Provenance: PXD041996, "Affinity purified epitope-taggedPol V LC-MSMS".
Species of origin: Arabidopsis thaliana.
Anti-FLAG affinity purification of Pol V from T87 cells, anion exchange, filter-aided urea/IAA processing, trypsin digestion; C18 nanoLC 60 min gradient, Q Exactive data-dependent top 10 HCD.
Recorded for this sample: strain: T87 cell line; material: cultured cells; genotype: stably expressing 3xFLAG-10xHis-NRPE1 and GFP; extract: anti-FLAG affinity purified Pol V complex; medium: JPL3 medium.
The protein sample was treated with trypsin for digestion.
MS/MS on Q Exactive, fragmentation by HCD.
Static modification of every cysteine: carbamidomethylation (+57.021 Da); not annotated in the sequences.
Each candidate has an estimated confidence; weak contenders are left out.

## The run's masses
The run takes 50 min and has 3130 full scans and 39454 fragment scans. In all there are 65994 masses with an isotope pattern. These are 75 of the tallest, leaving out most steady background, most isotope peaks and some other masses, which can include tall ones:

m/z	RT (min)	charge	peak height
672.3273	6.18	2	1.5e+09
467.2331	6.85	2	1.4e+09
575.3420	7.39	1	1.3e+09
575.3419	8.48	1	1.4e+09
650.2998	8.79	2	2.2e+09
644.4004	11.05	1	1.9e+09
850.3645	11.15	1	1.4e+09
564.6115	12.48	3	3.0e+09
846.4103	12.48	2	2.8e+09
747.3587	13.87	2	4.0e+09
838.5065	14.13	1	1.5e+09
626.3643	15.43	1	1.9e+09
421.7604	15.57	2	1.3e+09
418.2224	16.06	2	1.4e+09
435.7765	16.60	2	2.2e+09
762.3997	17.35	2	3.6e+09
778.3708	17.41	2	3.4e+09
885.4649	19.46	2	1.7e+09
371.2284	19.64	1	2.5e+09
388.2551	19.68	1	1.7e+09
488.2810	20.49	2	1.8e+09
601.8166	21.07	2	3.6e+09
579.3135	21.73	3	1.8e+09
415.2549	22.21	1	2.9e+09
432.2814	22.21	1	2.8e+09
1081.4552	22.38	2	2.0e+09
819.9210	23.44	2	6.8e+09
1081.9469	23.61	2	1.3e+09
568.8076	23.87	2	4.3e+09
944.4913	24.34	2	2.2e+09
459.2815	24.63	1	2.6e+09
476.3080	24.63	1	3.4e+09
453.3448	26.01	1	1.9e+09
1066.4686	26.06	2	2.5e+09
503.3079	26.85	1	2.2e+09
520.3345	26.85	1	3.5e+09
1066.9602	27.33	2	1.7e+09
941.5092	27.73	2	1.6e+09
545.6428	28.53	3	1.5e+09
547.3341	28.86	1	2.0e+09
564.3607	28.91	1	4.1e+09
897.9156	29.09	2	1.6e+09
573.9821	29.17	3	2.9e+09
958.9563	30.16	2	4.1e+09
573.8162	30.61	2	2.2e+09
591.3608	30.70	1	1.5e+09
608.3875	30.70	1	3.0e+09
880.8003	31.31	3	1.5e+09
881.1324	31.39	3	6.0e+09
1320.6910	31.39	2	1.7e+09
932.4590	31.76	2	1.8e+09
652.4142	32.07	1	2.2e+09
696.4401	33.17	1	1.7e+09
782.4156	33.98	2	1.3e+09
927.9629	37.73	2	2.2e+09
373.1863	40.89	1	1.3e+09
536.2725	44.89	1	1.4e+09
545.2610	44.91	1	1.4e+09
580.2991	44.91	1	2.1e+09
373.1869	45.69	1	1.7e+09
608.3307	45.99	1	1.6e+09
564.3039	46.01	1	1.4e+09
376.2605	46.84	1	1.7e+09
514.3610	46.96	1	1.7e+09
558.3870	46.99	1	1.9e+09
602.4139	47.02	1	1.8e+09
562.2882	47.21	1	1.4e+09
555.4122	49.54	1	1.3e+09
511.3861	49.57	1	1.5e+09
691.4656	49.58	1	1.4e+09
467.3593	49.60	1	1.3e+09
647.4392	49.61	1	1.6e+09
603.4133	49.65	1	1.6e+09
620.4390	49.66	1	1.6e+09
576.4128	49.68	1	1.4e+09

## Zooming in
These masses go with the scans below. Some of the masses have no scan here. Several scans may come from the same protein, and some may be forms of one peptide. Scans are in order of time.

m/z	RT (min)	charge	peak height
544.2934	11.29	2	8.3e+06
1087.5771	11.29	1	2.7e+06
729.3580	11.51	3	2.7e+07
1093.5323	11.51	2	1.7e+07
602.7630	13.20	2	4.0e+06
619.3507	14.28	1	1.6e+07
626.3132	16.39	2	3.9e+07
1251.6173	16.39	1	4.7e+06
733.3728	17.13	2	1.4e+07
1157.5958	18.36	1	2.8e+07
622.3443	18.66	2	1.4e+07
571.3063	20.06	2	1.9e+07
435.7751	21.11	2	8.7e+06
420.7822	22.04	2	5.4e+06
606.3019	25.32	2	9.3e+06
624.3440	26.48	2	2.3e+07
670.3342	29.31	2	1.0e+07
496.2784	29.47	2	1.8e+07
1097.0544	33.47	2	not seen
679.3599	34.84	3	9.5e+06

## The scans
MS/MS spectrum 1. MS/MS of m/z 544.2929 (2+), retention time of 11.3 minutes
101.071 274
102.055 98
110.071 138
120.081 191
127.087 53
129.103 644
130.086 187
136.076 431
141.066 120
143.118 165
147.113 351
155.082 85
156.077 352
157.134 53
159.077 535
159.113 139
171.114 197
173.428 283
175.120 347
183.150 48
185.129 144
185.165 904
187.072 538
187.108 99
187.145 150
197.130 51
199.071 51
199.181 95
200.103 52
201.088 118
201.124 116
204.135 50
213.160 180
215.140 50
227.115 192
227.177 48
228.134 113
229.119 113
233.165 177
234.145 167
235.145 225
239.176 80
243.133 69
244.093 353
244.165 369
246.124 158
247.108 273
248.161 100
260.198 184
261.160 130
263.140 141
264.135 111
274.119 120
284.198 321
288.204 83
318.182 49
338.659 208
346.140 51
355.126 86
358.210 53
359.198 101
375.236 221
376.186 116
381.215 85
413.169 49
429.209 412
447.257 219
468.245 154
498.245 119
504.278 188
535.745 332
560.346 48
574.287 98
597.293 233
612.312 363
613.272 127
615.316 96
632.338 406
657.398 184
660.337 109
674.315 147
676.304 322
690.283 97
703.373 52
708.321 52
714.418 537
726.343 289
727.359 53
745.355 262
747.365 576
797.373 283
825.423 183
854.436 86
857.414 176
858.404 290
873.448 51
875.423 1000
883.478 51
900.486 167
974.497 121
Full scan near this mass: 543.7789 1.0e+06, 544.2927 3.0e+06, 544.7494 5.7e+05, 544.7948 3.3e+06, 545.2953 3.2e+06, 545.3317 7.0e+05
Interpreted peaks:
| m/z | ion |
|---|---|
| 175.12 | y1 |
| 288.20 | y2 |
| 375.24 | y3 |
| 504.28 | y4 |
| 632.34 | y5 |
| 747.37 | y6 |
| 875.42 | y7 |
| 974.50 | y8 |
| 213.16 | b2 |
| 358.21 | y3-NH3 |
| 615.32 | y5-NH3 |
| 857.41 | y7-H2O |
| 858.40 | y7-NH3 |
| 429.21 | y7-H2O^2 |
| 185.17 | a2 |
| 101.07 | imm. Q |
| 102.06 | imm. E |
Matches:
#1 LVQDQESLR | 99%
Protein: V-type proton ATPase subunit C (VHA-C, Q9SDS7)

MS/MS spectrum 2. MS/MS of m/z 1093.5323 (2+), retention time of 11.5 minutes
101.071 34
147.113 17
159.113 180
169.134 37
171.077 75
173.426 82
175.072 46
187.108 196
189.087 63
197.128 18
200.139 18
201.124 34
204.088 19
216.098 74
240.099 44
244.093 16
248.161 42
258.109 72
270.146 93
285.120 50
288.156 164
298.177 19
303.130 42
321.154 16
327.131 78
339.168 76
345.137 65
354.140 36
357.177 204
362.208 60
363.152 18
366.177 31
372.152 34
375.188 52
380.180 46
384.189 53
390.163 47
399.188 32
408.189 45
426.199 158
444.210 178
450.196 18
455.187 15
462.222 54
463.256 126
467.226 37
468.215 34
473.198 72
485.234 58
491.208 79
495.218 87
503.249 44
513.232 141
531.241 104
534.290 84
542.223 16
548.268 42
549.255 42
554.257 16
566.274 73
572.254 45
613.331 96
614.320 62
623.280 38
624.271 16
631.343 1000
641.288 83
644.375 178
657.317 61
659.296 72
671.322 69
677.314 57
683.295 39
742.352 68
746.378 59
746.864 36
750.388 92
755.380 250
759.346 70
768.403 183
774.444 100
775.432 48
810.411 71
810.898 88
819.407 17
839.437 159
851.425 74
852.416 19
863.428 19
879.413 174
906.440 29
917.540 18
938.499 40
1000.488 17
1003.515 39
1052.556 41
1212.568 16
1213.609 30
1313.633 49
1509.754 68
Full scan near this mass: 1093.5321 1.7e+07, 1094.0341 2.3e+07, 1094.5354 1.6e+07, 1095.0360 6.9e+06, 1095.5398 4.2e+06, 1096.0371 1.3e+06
Interpreted peaks:
| m/z | ion |
|---|---|
| 147.11 | y1 |
| 248.16 | y2 |
| 362.21 | y3 |
| 463.26 | y4 |
| 534.29 | y5 |
| 631.34 | y6 |
| 768.40 | y7 |
| 839.44 | y8 |
| 938.50 | y9 |
| 1052.56 | y10 |
| 1212.57 | y11 |
| 1313.63 | y12 |
| 657.32 | y12^2 |
| 1509.75 | y14 |
| 755.38 | y14^2 |
| 819.41 | y15^2 |
| 906.44 | y17^2 |
| 1000.49 | y19^2 |
| 187.11 | b2 |
| 288.16 | b3 |
| 375.19 | b4 |
| 462.22 | b5 |
| 549.26 | b6 |
| 677.31 | b7 |
| 613.33 | y6-H2O |
| 614.32 | y6-NH3 |
| 750.39 | y7-H2O |
| 746.38 | y14-H2O^2 |
| 746.86 | y14-NH3^2 |
| 810.41 | y15-H2O^2 |
| 810.90 | y15-NH3^2 |
| 270.15 | b3-H2O |
| 357.18 | b4-H2O |
| 444.21 | b5-H2O |
| 531.24 | b6-H2O |
| 659.30 | b7-H2O |
| 159.11 | a2 |
| 169.13 | internal PV-CO |
| 171.08 | internal TS-H2O |
| 175.07 | internal SS |
| 189.09 | internal TS |
| 197.13 | internal PV |
| 201.12 | internal VT |
| 216.10 | internal SQ |
| 285.12 | internal SSQ-H2O |
| 298.18 | internal PVT |
| 303.13 | internal SSQ |
| 363.15 | internal TSSS |
| 384.19 | internal PATN |
| 390.16 | internal SSSQ |
| 485.23 | internal PATNT |
| 572.25 | internal PVTCN |
| 671.32 | internal PVTCNV |
| 101.07 | imm. Q |
Matches:
#1 SVTSSSQPVTCNVAHPATNTK | 99%

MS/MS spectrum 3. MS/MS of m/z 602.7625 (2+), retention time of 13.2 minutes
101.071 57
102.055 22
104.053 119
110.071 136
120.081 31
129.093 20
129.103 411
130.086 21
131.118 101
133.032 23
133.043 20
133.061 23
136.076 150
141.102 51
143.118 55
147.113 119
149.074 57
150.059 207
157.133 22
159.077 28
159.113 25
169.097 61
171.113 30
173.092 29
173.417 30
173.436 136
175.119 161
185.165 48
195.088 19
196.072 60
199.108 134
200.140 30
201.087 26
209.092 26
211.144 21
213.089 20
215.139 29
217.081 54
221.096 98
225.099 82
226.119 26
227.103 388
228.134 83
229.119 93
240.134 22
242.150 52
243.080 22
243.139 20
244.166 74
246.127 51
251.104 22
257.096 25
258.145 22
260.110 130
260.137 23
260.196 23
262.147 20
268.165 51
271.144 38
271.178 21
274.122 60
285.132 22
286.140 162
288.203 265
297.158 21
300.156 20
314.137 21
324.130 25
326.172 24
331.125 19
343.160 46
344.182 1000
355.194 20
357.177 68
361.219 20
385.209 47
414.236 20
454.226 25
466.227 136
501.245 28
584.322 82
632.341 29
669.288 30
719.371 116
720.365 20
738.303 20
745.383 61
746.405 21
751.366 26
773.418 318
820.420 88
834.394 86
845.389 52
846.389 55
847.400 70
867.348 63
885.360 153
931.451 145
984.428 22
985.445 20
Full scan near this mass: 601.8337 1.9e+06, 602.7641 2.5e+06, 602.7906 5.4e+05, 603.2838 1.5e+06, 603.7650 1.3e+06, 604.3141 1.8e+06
Interpreted peaks:
| m/z | ion |
|---|---|
| 150.06 | y1 |
| 221.10 | y2 |
| 867.35 | y8 |
| 669.29 | b6 |
| 885.36 | b8 |
| 984.43 | b9 |
| 738.30 | b7-H2O |
| 102.06 | imm. E |
| 104.05 | imm. M |
| 110.07 | imm. H |
Matches:
#1 LSHDTDSEVAM | 60%
Protein: 26S proteasome non-ATPase regulatory subunit 2 homolog A (RPN1A, Q9SIV2) (or a close relative), if the peptide is right

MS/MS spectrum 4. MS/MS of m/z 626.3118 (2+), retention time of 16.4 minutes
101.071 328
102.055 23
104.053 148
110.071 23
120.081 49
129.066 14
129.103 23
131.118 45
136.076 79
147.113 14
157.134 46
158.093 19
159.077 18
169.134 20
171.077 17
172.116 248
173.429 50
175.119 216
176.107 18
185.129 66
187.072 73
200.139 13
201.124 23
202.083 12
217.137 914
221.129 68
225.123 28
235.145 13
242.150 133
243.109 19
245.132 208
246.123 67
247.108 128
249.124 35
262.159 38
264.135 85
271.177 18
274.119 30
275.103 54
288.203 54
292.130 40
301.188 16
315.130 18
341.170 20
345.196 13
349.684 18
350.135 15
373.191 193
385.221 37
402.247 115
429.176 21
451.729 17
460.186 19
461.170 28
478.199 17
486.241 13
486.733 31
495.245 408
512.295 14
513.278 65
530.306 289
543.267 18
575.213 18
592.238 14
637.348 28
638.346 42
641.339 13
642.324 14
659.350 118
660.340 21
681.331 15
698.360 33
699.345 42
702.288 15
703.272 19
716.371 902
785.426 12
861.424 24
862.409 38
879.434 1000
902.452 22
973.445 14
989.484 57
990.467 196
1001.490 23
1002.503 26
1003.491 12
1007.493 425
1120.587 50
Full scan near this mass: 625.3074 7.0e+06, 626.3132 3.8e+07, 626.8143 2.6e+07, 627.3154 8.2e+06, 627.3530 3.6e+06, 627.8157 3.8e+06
Interpreted peaks:
| m/z | ion |
|---|---|
| 175.12 | y1 |
| 288.20 | y2 |
| 402.25 | y3 |
| 530.31 | y4 |
| 659.35 | y5 |
| 716.37 | y6 |
| 879.43 | y7 |
| 1007.49 | y8 |
| 1120.59 | y9 |
| 245.13 | b2 |
| 373.19 | b3 |
| 158.09 | y1-NH3 |
| 271.18 | y2-NH3 |
| 385.22 | y3-NH3 |
| 512.30 | y4-H2O |
| 513.28 | y4-NH3 |
| 641.34 | y5-H2O |
| 642.32 | y5-NH3 |
| 698.36 | y6-H2O |
| 699.35 | y6-NH3 |
| 349.68 | y6-H2O^2 |
| 861.42 | y7-H2O |
| 862.41 | y7-NH3 |
| 989.48 | y8-H2O |
| 990.47 | y8-NH3 |
| 495.25 | y8-H2O^2 |
| 217.14 | a2 |
| 345.20 | a3 |
| 159.08 | internal GE-CO |
| 187.07 | internal GE |
| 242.15 | internal LQ |
| 243.11 | internal QN |
| 264.14 | internal QY-CO |
| 292.13 | internal QY |
| 315.13 | internal GEQ |
| 350.14 | internal YGE |
| 429.18 | internal GEQN |
| 101.07 | imm. Q |
| 102.06 | imm. E |
| 104.05 | imm. M |
| 136.08 | imm. Y |
Matches:
#1 MLQYGEQNIR | 99%
Protein: 26S proteasome non-ATPase regulatory subunit 2 homolog A (RPN1A, Q9SIV2)

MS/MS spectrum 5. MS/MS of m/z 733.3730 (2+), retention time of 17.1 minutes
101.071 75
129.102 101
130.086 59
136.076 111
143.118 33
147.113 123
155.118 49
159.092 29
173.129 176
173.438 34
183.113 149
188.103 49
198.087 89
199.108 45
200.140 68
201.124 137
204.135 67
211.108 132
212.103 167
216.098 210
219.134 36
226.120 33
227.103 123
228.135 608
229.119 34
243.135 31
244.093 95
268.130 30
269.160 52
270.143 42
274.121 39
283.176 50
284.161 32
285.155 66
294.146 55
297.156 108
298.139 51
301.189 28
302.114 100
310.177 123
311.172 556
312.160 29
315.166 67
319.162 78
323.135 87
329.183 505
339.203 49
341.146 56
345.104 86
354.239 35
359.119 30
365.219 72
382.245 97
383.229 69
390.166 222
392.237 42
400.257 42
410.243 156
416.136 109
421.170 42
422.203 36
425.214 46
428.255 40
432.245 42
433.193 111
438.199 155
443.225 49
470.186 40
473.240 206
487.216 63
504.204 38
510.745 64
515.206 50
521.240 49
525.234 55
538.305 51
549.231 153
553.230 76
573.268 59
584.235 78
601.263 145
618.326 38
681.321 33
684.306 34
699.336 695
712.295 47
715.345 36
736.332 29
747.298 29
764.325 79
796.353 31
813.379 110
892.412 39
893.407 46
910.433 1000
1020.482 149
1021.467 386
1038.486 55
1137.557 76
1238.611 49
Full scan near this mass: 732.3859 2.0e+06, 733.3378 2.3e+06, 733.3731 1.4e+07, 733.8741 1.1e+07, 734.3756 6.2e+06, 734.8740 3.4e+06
Interpreted peaks:
| m/z | ion |
|---|---|
| 147.11 | y1 |
| 310.18 | y2 |
| 473.24 | y3 |
| 699.34 | y5 |
| 813.38 | y6 |
| 910.43 | y7 |
| 1038.49 | y8 |
| 1137.56 | y9 |
| 1238.61 | y10 |
| 228.14 | b2 |
| 329.18 | b3 |
| 428.26 | b4 |
| 129.10 | y1-H2O |
| 130.09 | y1-NH3 |
| 681.32 | y5-H2O |
| 796.35 | y6-NH3 |
| 893.41 | y7-NH3 |
| 1020.48 | y8-H2O |
| 1021.47 | y8-NH3 |
| 510.75 | y8-H2O^2 |
| 211.11 | b2-NH3 |
| 311.17 | b3-H2O |
| 410.24 | b4-H2O |
| 200.14 | a2 |
| 301.19 | a3 |
| 400.26 | a4 |
| 173.13 | internal TV-CO |
| 183.11 | internal TV-H2O |
| 188.10 | internal NT-CO |
| 198.09 | internal NT-H2O |
| 199.11 | internal PE-CO |
| 201.12 | internal TV |
| 212.10 | internal PN |
| 216.10 | internal NT |
| 226.12 | internal QP |
| 227.10 | internal PE |
| 297.16 | internal NTV-H2O |
| 315.17 | internal NTV |
| 323.14 | internal NPE-H2O |
| 341.15 | internal NPE |
| 390.17 | internal PEY |
| 438.20 | internal PNPE |
| 443.23 | internal NTVQ |
| 553.23 | internal PEYY |
| 601.26 | internal PNPEY |
| 764.33 | internal PNPEYY |
| 101.07 | imm. Q |
| 136.08 | imm. Y |
Matches:
#1 INTVQPNPEYYK | 99%
Protein: N-acyl-aliphatic-L-amino acid amidohydrolase (F20D10.340, Q9SZM2)

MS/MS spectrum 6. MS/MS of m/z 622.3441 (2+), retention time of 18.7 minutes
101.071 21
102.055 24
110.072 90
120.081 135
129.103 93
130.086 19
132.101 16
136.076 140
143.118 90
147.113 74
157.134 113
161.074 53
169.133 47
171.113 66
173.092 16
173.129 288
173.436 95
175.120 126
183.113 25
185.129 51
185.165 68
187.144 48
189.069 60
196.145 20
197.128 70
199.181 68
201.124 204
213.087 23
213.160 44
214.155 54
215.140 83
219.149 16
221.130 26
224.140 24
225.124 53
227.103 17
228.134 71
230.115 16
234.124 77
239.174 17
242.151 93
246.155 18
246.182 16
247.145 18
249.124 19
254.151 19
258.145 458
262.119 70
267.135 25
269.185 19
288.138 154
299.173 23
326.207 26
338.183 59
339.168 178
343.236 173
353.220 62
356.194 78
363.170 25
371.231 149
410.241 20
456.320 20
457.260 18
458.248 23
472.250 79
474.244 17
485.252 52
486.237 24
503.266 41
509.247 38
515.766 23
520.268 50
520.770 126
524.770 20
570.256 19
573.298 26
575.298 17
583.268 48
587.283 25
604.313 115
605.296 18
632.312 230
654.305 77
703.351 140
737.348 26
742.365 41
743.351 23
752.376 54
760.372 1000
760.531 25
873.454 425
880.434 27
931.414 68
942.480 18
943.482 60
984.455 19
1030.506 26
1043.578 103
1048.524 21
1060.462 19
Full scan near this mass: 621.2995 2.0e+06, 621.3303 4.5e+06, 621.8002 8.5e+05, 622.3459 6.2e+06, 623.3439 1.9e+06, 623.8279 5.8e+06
Interpreted peaks:
| m/z | ion |
|---|---|
| 175.12 | y1 |
| 246.16 | y2 |
| 474.24 | y4 |
| 575.30 | y5 |
| 632.31 | y6 |
| 703.35 | y7 |
| 760.37 | y8 |
| 873.45 | y9 |
| 201.12 | b2 |
| 258.15 | b3 |
| 371.23 | b4 |
| 742.37 | y8-H2O |
| 743.35 | y8-NH3 |
| 183.11 | b2-H2O |
| 353.22 | b4-H2O |
| 173.13 | a2 |
| 343.24 | a4 |
| 143.12 | internal LG-CO |
| 171.11 | internal LG |
| 230.12 | internal AGT |
| 242.15 | internal IGA |
| 299.17 | internal IGAG |
Matches:
#1 SLGLIGAGTNNAR | 99%
Protein: 26S proteasome non-ATPase regulatory subunit 2 homolog A (RPN1A, Q9SIV2) (or a close relative)

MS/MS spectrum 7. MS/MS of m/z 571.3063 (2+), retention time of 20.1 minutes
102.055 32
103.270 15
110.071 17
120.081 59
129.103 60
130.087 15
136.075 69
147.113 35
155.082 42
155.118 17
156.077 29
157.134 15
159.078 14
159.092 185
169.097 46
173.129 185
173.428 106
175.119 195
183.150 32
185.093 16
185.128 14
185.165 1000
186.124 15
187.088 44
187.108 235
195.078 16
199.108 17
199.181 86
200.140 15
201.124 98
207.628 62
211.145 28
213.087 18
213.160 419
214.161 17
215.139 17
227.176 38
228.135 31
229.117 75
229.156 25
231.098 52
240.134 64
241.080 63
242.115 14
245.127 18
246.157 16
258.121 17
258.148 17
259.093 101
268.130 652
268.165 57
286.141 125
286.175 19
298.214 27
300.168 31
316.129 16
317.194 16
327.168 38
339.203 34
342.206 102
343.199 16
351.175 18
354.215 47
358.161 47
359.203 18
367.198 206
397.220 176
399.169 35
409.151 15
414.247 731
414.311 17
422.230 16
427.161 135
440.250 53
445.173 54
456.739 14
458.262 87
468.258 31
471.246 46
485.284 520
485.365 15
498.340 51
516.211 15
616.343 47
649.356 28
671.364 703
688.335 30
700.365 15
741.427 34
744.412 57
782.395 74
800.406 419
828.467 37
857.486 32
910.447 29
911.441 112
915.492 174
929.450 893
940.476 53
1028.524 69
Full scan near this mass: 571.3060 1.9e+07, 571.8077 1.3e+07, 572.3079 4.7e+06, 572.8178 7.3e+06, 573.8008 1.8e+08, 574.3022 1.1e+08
Interpreted peaks:
| m/z | ion |
|---|---|
| 175.12 | y1 |
| 246.16 | y2 |
| 317.19 | y3 |
| 414.25 | y4 |
| 485.28 | y5 |
| 671.36 | y6 |
| 800.41 | y7 |
| 929.45 | y8 |
| 1028.52 | y9 |
| 213.16 | b2 |
| 342.21 | b3 |
| 471.25 | b4 |
| 300.17 | y3-NH3 |
| 397.22 | y4-NH3 |
| 468.26 | y5-NH3 |
| 782.40 | y7-H2O |
| 911.44 | y8-H2O |
| 185.17 | a2 |
| 169.10 | internal AP |
| 201.12 | internal VE-CO |
| 229.12 | internal VE |
| 231.10 | internal EE-CO |
| 240.13 | internal APA |
| 241.08 | internal EE-H2O |
| 259.09 | internal EE |
| 316.13 | internal EW |
| 358.16 | internal VEE |
| 427.16 | internal EEW-H2O |
| 445.17 | internal EEW |
| 516.21 | internal EEWA |
| 102.06 | imm. E |
| 159.09 | imm. W |
Matches:
#1 LVEEWAPAAR | 99%
Protein: N-acyl-aliphatic-L-amino acid amidohydrolase (F20D10.340, Q9SZM2)

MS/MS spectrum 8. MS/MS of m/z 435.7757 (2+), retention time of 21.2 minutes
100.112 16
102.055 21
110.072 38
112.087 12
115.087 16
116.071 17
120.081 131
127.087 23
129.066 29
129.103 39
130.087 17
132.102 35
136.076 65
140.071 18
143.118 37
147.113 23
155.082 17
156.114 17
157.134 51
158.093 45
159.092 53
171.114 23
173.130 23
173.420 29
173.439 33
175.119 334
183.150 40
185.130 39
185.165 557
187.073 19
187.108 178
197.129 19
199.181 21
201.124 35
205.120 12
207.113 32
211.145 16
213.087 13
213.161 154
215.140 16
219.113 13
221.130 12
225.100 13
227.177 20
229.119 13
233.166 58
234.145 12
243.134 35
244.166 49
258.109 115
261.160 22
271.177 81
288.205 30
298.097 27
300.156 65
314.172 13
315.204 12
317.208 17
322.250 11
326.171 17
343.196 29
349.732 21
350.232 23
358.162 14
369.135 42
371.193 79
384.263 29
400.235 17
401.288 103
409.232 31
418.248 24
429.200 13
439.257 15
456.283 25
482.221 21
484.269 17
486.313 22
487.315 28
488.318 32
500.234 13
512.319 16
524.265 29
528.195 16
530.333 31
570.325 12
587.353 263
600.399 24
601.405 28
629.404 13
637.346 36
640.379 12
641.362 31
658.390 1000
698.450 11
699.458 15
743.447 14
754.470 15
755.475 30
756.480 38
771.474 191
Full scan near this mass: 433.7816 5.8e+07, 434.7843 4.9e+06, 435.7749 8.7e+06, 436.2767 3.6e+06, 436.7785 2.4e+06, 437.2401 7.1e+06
Interpreted peaks:
| m/z | ion |
|---|---|
| 175.12 | y1 |
| 288.21 | y2 |
| 401.29 | y3 |
| 530.33 | y4 |
| 587.35 | y5 |
| 658.39 | y6 |
| 213.16 | b2 |
| 158.09 | y1-NH3 |
| 271.18 | y2-NH3 |
| 384.26 | y3-NH3 |
| 512.32 | y4-H2O |
| 570.33 | y5-NH3 |
| 640.38 | y6-H2O |
| 641.36 | y6-NH3 |
| 185.17 | a2 |
| 129.07 | internal AG |
| 143.12 | internal VA-CO |
| 171.11 | internal VA |
| 187.07 | internal GE |
| 199.18 | internal IL-CO |
| 215.14 | internal EI-CO |
| 227.18 | internal IL |
| 243.13 | internal EI |
| 258.11 | internal AGE |
| 300.16 | internal GEI |
| 371.19 | internal AGEI |
| 102.06 | imm. E |
| 112.09 | imm. R-NH3 |
Matches:
#1 IVAGEILR | 98%
Protein: GDSL esterase/lipase CPRD49 (CPRD49, Q9SRM5)

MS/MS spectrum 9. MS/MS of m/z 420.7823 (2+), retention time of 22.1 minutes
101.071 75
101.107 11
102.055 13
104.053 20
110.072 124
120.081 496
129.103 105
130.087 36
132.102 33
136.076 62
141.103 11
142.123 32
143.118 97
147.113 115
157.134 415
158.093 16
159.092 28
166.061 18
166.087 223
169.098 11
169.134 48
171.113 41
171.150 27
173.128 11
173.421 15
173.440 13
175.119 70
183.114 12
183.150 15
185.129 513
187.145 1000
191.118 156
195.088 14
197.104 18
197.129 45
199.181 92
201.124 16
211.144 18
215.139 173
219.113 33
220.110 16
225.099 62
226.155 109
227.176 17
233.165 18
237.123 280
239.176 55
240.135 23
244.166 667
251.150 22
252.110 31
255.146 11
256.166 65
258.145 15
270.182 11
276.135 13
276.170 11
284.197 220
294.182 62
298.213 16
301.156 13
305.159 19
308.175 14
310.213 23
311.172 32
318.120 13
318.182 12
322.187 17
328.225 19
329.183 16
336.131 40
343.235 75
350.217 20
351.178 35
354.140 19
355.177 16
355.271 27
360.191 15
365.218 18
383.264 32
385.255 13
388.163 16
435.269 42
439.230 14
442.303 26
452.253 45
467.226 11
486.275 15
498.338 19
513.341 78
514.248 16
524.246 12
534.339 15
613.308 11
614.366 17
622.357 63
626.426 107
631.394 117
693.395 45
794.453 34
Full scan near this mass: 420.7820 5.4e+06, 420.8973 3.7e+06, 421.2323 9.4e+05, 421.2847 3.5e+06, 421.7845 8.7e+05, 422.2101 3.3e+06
Interpreted peaks:
| m/z | ion |
|---|---|
| 147.11 | y1 |
| 244.17 | y2 |
| 343.24 | y3 |
| 442.30 | y4 |
| 513.34 | y5 |
| 626.43 | y6 |
| 215.14 | b2 |
| 328.23 | b3 |
| 129.10 | y1-H2O |
| 130.09 | y1-NH3 |
| 226.16 | y2-H2O |
| 197.13 | b2-H2O |
| 310.21 | b3-H2O |
| 187.15 | a2 |
| 270.18 | internal AVV |
| 284.20 | internal LAV |
| 298.21 | internal LLA |
| 383.26 | internal LAVV |
| 101.11 | imm. K |
Matches:
#1 TLLAVVPK | 99%
Protein: V-type proton ATPase subunit C (VHA-C, Q9SDS7)

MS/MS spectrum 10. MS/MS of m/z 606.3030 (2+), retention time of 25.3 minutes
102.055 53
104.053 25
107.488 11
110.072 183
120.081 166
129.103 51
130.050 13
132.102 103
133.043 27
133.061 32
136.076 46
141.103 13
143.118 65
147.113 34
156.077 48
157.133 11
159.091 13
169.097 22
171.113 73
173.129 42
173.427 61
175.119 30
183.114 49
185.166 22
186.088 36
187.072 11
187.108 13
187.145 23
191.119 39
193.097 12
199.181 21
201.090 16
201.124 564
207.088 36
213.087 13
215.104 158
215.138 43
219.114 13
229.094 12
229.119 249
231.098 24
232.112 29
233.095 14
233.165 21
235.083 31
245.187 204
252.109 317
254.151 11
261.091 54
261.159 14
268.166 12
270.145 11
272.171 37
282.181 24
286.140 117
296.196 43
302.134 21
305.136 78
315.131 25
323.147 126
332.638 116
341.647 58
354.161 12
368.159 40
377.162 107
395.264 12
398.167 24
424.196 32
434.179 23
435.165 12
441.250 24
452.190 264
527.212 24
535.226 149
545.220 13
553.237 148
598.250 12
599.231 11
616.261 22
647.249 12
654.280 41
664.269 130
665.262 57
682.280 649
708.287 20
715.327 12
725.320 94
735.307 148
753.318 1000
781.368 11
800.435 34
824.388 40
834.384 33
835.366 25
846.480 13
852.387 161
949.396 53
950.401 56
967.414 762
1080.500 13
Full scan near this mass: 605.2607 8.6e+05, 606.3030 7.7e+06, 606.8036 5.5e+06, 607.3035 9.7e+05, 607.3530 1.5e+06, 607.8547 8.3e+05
Interpreted peaks:
| m/z | ion |
|---|---|
| 132.10 | y1 |
| 245.19 | y2 |
| 252.11 | b2 |
| 323.15 | b3 |
| 452.19 | b4 |
| 553.24 | b5 |
| 682.28 | b6 |
| 341.65 | b6^2 |
| 753.32 | b7 |
| 377.16 | b7^2 |
| 852.39 | b8 |
| 967.41 | b9 |
| 1080.50 | b10 |
| 235.08 | b2-NH3 |
| 305.14 | b3-H2O |
| 434.18 | b4-H2O |
| 435.17 | b4-NH3 |
| 535.23 | b5-H2O |
| 664.27 | b6-H2O |
| 332.64 | b6-H2O^2 |
| 735.31 | b7-H2O |
| 368.16 | b7-H2O^2 |
| 835.37 | b8-NH3 |
| 949.40 | b9-H2O |
| 424.20 | a4 |
| 725.32 | a7 |
| 824.39 | a8 |
| 143.12 | internal AV-CO |
| 171.11 | internal AV |
| 186.09 | internal NA |
| 187.11 | internal VD-CO |
| 201.09 | internal AE |
| 201.12 | internal DL-CO |
| 213.09 | internal ET-H2O |
| 215.10 | internal VD |
| 229.12 | internal DL |
| 231.10 | internal ET |
| 286.14 | internal AVD |
| 302.13 | internal AET |
| 315.13 | internal NAE |
| 102.06 | imm. E |
| 110.07 | imm. H |
| 950.40 | b9-H2O isotope |
Matches:
#1 HNAETEAVDLL | 99%
Protein: 26S proteasome non-ATPase regulatory subunit 2 homolog A (RPN1A, Q9SIV2) (or a close relative)

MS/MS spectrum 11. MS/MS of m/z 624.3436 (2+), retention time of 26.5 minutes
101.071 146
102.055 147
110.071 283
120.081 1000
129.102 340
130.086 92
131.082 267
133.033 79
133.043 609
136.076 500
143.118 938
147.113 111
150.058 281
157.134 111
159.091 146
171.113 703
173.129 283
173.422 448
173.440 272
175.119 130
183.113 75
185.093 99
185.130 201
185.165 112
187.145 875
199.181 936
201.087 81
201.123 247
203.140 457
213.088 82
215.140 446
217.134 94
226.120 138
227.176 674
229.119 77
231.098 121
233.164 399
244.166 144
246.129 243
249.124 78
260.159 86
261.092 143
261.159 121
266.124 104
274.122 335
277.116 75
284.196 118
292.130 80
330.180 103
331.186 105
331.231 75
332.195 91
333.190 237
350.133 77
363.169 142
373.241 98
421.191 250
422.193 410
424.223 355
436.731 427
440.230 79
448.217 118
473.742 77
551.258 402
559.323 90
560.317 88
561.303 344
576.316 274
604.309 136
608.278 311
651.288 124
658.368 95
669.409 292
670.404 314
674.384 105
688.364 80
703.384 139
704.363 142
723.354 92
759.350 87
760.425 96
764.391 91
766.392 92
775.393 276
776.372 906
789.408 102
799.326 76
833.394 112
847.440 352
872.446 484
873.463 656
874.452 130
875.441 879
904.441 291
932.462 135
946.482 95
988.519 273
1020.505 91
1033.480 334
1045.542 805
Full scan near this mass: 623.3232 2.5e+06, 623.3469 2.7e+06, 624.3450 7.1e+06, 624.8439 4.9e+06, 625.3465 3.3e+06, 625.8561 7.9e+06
Interpreted peaks:
| m/z | ion |
|---|---|
| 203.14 | y2 |
| 260.16 | y3 |
| 373.24 | y4 |
| 551.26 | b5 |
| 608.28 | b6 |
| 776.37 | b8 |
| 875.44 | b9 |
| 988.52 | b10 |
| 1045.54 | b11 |
| 185.13 | y2-H2O |
| 759.35 | b8-NH3 |
| 847.44 | a9 |
| 101.07 | imm. Q |
| 110.07 | imm. H |
Matches:
#1 GDIHQGPAVLGLA | 50%
#2 GDIHQGPAVIGLA | 50%
Leucine and isoleucine cannot be told apart here.
Protein: 26S proteasome non-ATPase regulatory subunit 2 homolog A (RPN1A, Q9SIV2) (or a close relative)

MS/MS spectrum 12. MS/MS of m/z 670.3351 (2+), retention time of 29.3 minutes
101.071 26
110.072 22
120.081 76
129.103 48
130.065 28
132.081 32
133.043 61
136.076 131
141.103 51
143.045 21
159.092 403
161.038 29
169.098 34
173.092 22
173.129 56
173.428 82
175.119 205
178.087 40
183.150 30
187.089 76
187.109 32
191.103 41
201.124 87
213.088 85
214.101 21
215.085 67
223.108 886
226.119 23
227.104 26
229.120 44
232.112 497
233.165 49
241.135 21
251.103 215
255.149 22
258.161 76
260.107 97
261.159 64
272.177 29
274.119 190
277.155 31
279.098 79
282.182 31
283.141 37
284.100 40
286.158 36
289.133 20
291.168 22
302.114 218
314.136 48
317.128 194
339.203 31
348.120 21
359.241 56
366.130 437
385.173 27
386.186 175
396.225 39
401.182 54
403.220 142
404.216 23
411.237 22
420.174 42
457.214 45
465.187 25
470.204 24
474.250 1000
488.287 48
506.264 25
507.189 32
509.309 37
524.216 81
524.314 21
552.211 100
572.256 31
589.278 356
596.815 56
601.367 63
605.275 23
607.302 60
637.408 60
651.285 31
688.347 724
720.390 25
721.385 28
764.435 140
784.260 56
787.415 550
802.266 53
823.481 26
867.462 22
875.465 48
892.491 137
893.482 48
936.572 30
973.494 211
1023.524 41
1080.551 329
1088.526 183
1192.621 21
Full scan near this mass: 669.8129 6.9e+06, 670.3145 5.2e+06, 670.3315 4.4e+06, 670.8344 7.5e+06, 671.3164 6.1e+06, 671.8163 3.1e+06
Interpreted peaks:
| m/z | ion |
|---|---|
| 175.12 | y1 |
| 359.24 | y3 |
| 488.29 | y4 |
| 601.37 | y5 |
| 764.44 | y6 |
| 892.49 | y7 |
| 1023.52 | y8 |
| 1080.55 | y9 |
| 260.11 | b2 |
| 317.13 | b3 |
| 875.47 | y7-NH3 |
| 133.04 | a1 |
| 232.11 | a2 |
| 289.13 | a3 |
| 101.07 | imm. Q |
| 136.08 | imm. Y |
Matches:
#1 CVGMQYLEAIR | 90%
Protein: N-acyl-aliphatic-L-amino acid amidohydrolase (F20D10.340, Q9SZM2)

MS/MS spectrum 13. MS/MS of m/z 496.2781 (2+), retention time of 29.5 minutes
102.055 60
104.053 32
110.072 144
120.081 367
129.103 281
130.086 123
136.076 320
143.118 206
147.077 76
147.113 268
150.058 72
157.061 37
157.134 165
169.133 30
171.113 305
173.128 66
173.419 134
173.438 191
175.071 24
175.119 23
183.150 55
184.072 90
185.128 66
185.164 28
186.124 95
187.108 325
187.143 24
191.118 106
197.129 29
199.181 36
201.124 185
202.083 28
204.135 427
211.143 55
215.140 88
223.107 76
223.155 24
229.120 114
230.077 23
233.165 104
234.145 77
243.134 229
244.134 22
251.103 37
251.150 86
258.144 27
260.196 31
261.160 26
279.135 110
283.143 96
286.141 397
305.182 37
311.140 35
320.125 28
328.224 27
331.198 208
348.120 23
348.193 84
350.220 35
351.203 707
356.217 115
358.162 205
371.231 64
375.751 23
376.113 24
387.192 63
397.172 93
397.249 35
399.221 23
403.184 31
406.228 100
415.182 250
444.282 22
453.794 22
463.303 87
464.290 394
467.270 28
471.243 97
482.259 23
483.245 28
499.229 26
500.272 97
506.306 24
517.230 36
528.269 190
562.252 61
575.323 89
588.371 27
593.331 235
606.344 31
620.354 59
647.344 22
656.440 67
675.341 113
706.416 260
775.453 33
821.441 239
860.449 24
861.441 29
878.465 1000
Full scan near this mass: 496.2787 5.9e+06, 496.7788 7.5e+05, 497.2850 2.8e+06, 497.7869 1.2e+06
Interpreted peaks:
| m/z | ion |
|---|---|
| 147.11 | y1 |
| 204.14 | y2 |
| 351.20 | y3 |
| 464.29 | y4 |
| 593.33 | y5 |
| 706.42 | y6 |
| 821.44 | y7 |
| 878.47 | y8 |
| 171.11 | b2 |
| 286.14 | b3 |
| 399.22 | b4 |
| 528.27 | b5 |
| 129.10 | y1-H2O |
| 130.09 | y1-NH3 |
| 186.12 | y2-H2O |
| 187.11 | y2-NH3 |
| 575.32 | y5-H2O |
| 860.45 | y8-H2O |
| 861.44 | y8-NH3 |
| 143.12 | a2 |
| 258.14 | a3 |
| 371.23 | a4 |
| 500.27 | a5 |
| 201.12 | internal DL-CO |
| 215.14 | internal LE-CO |
| 229.12 | internal DL |
| 233.17 | internal LF-CO |
| 243.13 | internal LE |
| 261.16 | internal LF |
| 356.22 | internal LEL |
| 358.16 | internal DLE |
| 415.18 | internal GDLE |
| 471.24 | internal DLEL |
| 102.06 | imm. E |
| 120.08 | imm. F |
Matches:
#1 IGDLELFGK | 99%
Protein: 26S proteasome non-ATPase regulatory subunit 3 homolog B (RPN3B, Q9LQR8)

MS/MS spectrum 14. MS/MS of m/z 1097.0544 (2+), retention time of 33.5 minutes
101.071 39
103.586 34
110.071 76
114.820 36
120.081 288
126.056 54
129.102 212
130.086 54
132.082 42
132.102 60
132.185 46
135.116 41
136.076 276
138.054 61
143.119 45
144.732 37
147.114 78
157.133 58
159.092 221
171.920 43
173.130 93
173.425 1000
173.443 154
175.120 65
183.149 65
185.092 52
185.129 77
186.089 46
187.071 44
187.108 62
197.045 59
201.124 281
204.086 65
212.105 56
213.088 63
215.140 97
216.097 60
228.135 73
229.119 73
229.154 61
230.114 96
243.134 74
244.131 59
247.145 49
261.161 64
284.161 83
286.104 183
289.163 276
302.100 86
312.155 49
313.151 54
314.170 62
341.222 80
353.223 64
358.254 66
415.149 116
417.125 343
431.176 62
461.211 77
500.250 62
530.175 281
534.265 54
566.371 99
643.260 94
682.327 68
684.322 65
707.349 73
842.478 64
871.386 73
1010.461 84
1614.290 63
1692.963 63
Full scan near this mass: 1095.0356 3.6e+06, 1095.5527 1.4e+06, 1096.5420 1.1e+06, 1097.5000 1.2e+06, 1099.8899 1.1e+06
Interpreted peaks: none made
Matches: no reliable match

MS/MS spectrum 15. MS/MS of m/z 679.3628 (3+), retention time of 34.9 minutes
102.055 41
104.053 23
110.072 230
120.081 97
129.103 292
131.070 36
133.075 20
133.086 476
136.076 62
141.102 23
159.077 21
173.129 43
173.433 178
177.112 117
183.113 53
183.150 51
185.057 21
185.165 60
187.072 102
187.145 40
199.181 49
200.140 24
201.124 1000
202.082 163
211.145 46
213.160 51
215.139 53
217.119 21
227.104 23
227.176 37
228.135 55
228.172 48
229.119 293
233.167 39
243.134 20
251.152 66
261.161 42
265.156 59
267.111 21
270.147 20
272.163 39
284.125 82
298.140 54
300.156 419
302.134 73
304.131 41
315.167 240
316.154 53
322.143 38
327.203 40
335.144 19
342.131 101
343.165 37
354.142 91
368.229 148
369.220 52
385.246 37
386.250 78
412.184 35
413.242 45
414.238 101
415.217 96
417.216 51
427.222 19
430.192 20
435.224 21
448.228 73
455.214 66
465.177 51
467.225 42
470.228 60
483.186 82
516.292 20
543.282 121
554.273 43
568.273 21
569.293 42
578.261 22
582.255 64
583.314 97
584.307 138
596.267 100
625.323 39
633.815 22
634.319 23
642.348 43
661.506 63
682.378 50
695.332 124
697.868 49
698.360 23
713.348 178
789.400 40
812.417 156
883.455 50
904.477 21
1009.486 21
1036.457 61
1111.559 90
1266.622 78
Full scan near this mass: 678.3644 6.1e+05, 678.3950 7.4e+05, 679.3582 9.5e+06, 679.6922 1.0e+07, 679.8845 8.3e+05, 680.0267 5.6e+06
Interpreted peaks:
| m/z | ion |
|---|---|
| 368.23 | y3 |
| 584.31 | y5 |
| 713.35 | y6 |
| 812.42 | y7 |
| 1266.62 | y11 |
| 633.82 | y11^2 |
| 697.87 | y12^2 |
| 904.48 | y16^2 |
| 229.12 | b2 |
| 316.15 | b3 |
| 430.19 | b4 |
| 543.28 | b5 |
| 642.35 | b6 |
| 1111.56 | b10 |
| 213.16 | y2-H2O |
| 695.33 | y6-H2O |
| 298.14 | b3-H2O |
| 412.18 | b4-H2O |
| 625.32 | b6-NH3 |
| 201.12 | a2 |
| 315.17 | internal LSN |
| 327.20 | internal NLV |
| 342.13 | internal PED |
| 354.14 | internal SEH |
| 414.24 | internal SNLV |
| 455.21 | internal PEDI |
| 467.23 | internal SEHL |
| 470.23 | internal KPED |
| 483.19 | internal ESEH |
| 102.06 | imm. E |
| 110.07 | imm. H |
| 634.32 | y11^2 isotope |
Matches:
#1 DLSNLVKPEDIVESEHLV | 90%
Protein: V-type proton ATPase subunit C (VHA-C, Q9SDS7)

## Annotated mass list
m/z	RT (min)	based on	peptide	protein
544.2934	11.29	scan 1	LVQDQESLR	VHA-C
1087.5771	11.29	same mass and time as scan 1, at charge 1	LVQDQESLR	VHA-C
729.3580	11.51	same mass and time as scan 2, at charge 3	SVTSSSQPVTCNVAHPATNTK	-
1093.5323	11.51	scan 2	SVTSSSQPVTCNVAHPATNTK	-
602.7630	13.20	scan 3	LSHDTDSEVAM (uncertain)	RPN1A (or a close relative), if the peptide is right
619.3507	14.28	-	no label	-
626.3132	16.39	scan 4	MLQYGEQNIR	RPN1A
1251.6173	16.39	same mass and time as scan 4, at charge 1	MLQYGEQNIR	RPN1A
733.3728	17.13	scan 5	INTVQPNPEYYK	F20D10.340
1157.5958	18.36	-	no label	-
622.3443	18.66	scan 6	SLGLIGAGTNNAR	RPN1A (or a close relative)
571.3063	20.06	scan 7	LVEEWAPAAR	F20D10.340
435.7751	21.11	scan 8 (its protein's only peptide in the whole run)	IVAGEILR	CPRD49 (rests on one peptide)
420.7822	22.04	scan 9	TLLAVVPK	VHA-C
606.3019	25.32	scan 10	HNAETEAVDLL	RPN1A (or a close relative)
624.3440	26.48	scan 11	GDIHQGPAVLGLA (I or L uncertain)	RPN1A (or a close relative)
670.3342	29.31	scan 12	CVGMQYLEAIR	F20D10.340
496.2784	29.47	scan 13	IGDLELFGK	RPN3B
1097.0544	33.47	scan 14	no label	-
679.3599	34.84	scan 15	DLSNLVKPEDIVESEHLV	VHA-C

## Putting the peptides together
- Scans 1, 9 and 15: 3 peptides of V-type proton ATPase subunit C (VHA-C, Q9SDS7). These scans cover residues 165-190 and 267-275 of its 375 residues.
- Scans 4, 6, 10 and 11: 4 peptides of 26S proteasome non-ATPase regulatory subunit 2 homolog A (RPN1A, Q9SIV2). These scans cover residues 193-203, 628-640, 660-669 and 710-722 of its 891 residues. 3 of the peptides could also come from a close relative. Scan 3 may belong here too.
- Scans 5, 7 and 12: 3 peptides of N-acyl-aliphatic-L-amino acid amidohydrolase (F20D10.340, Q9SZM2). These scans cover residues 34-45, 128-138 and 321-330 of its 753 residues.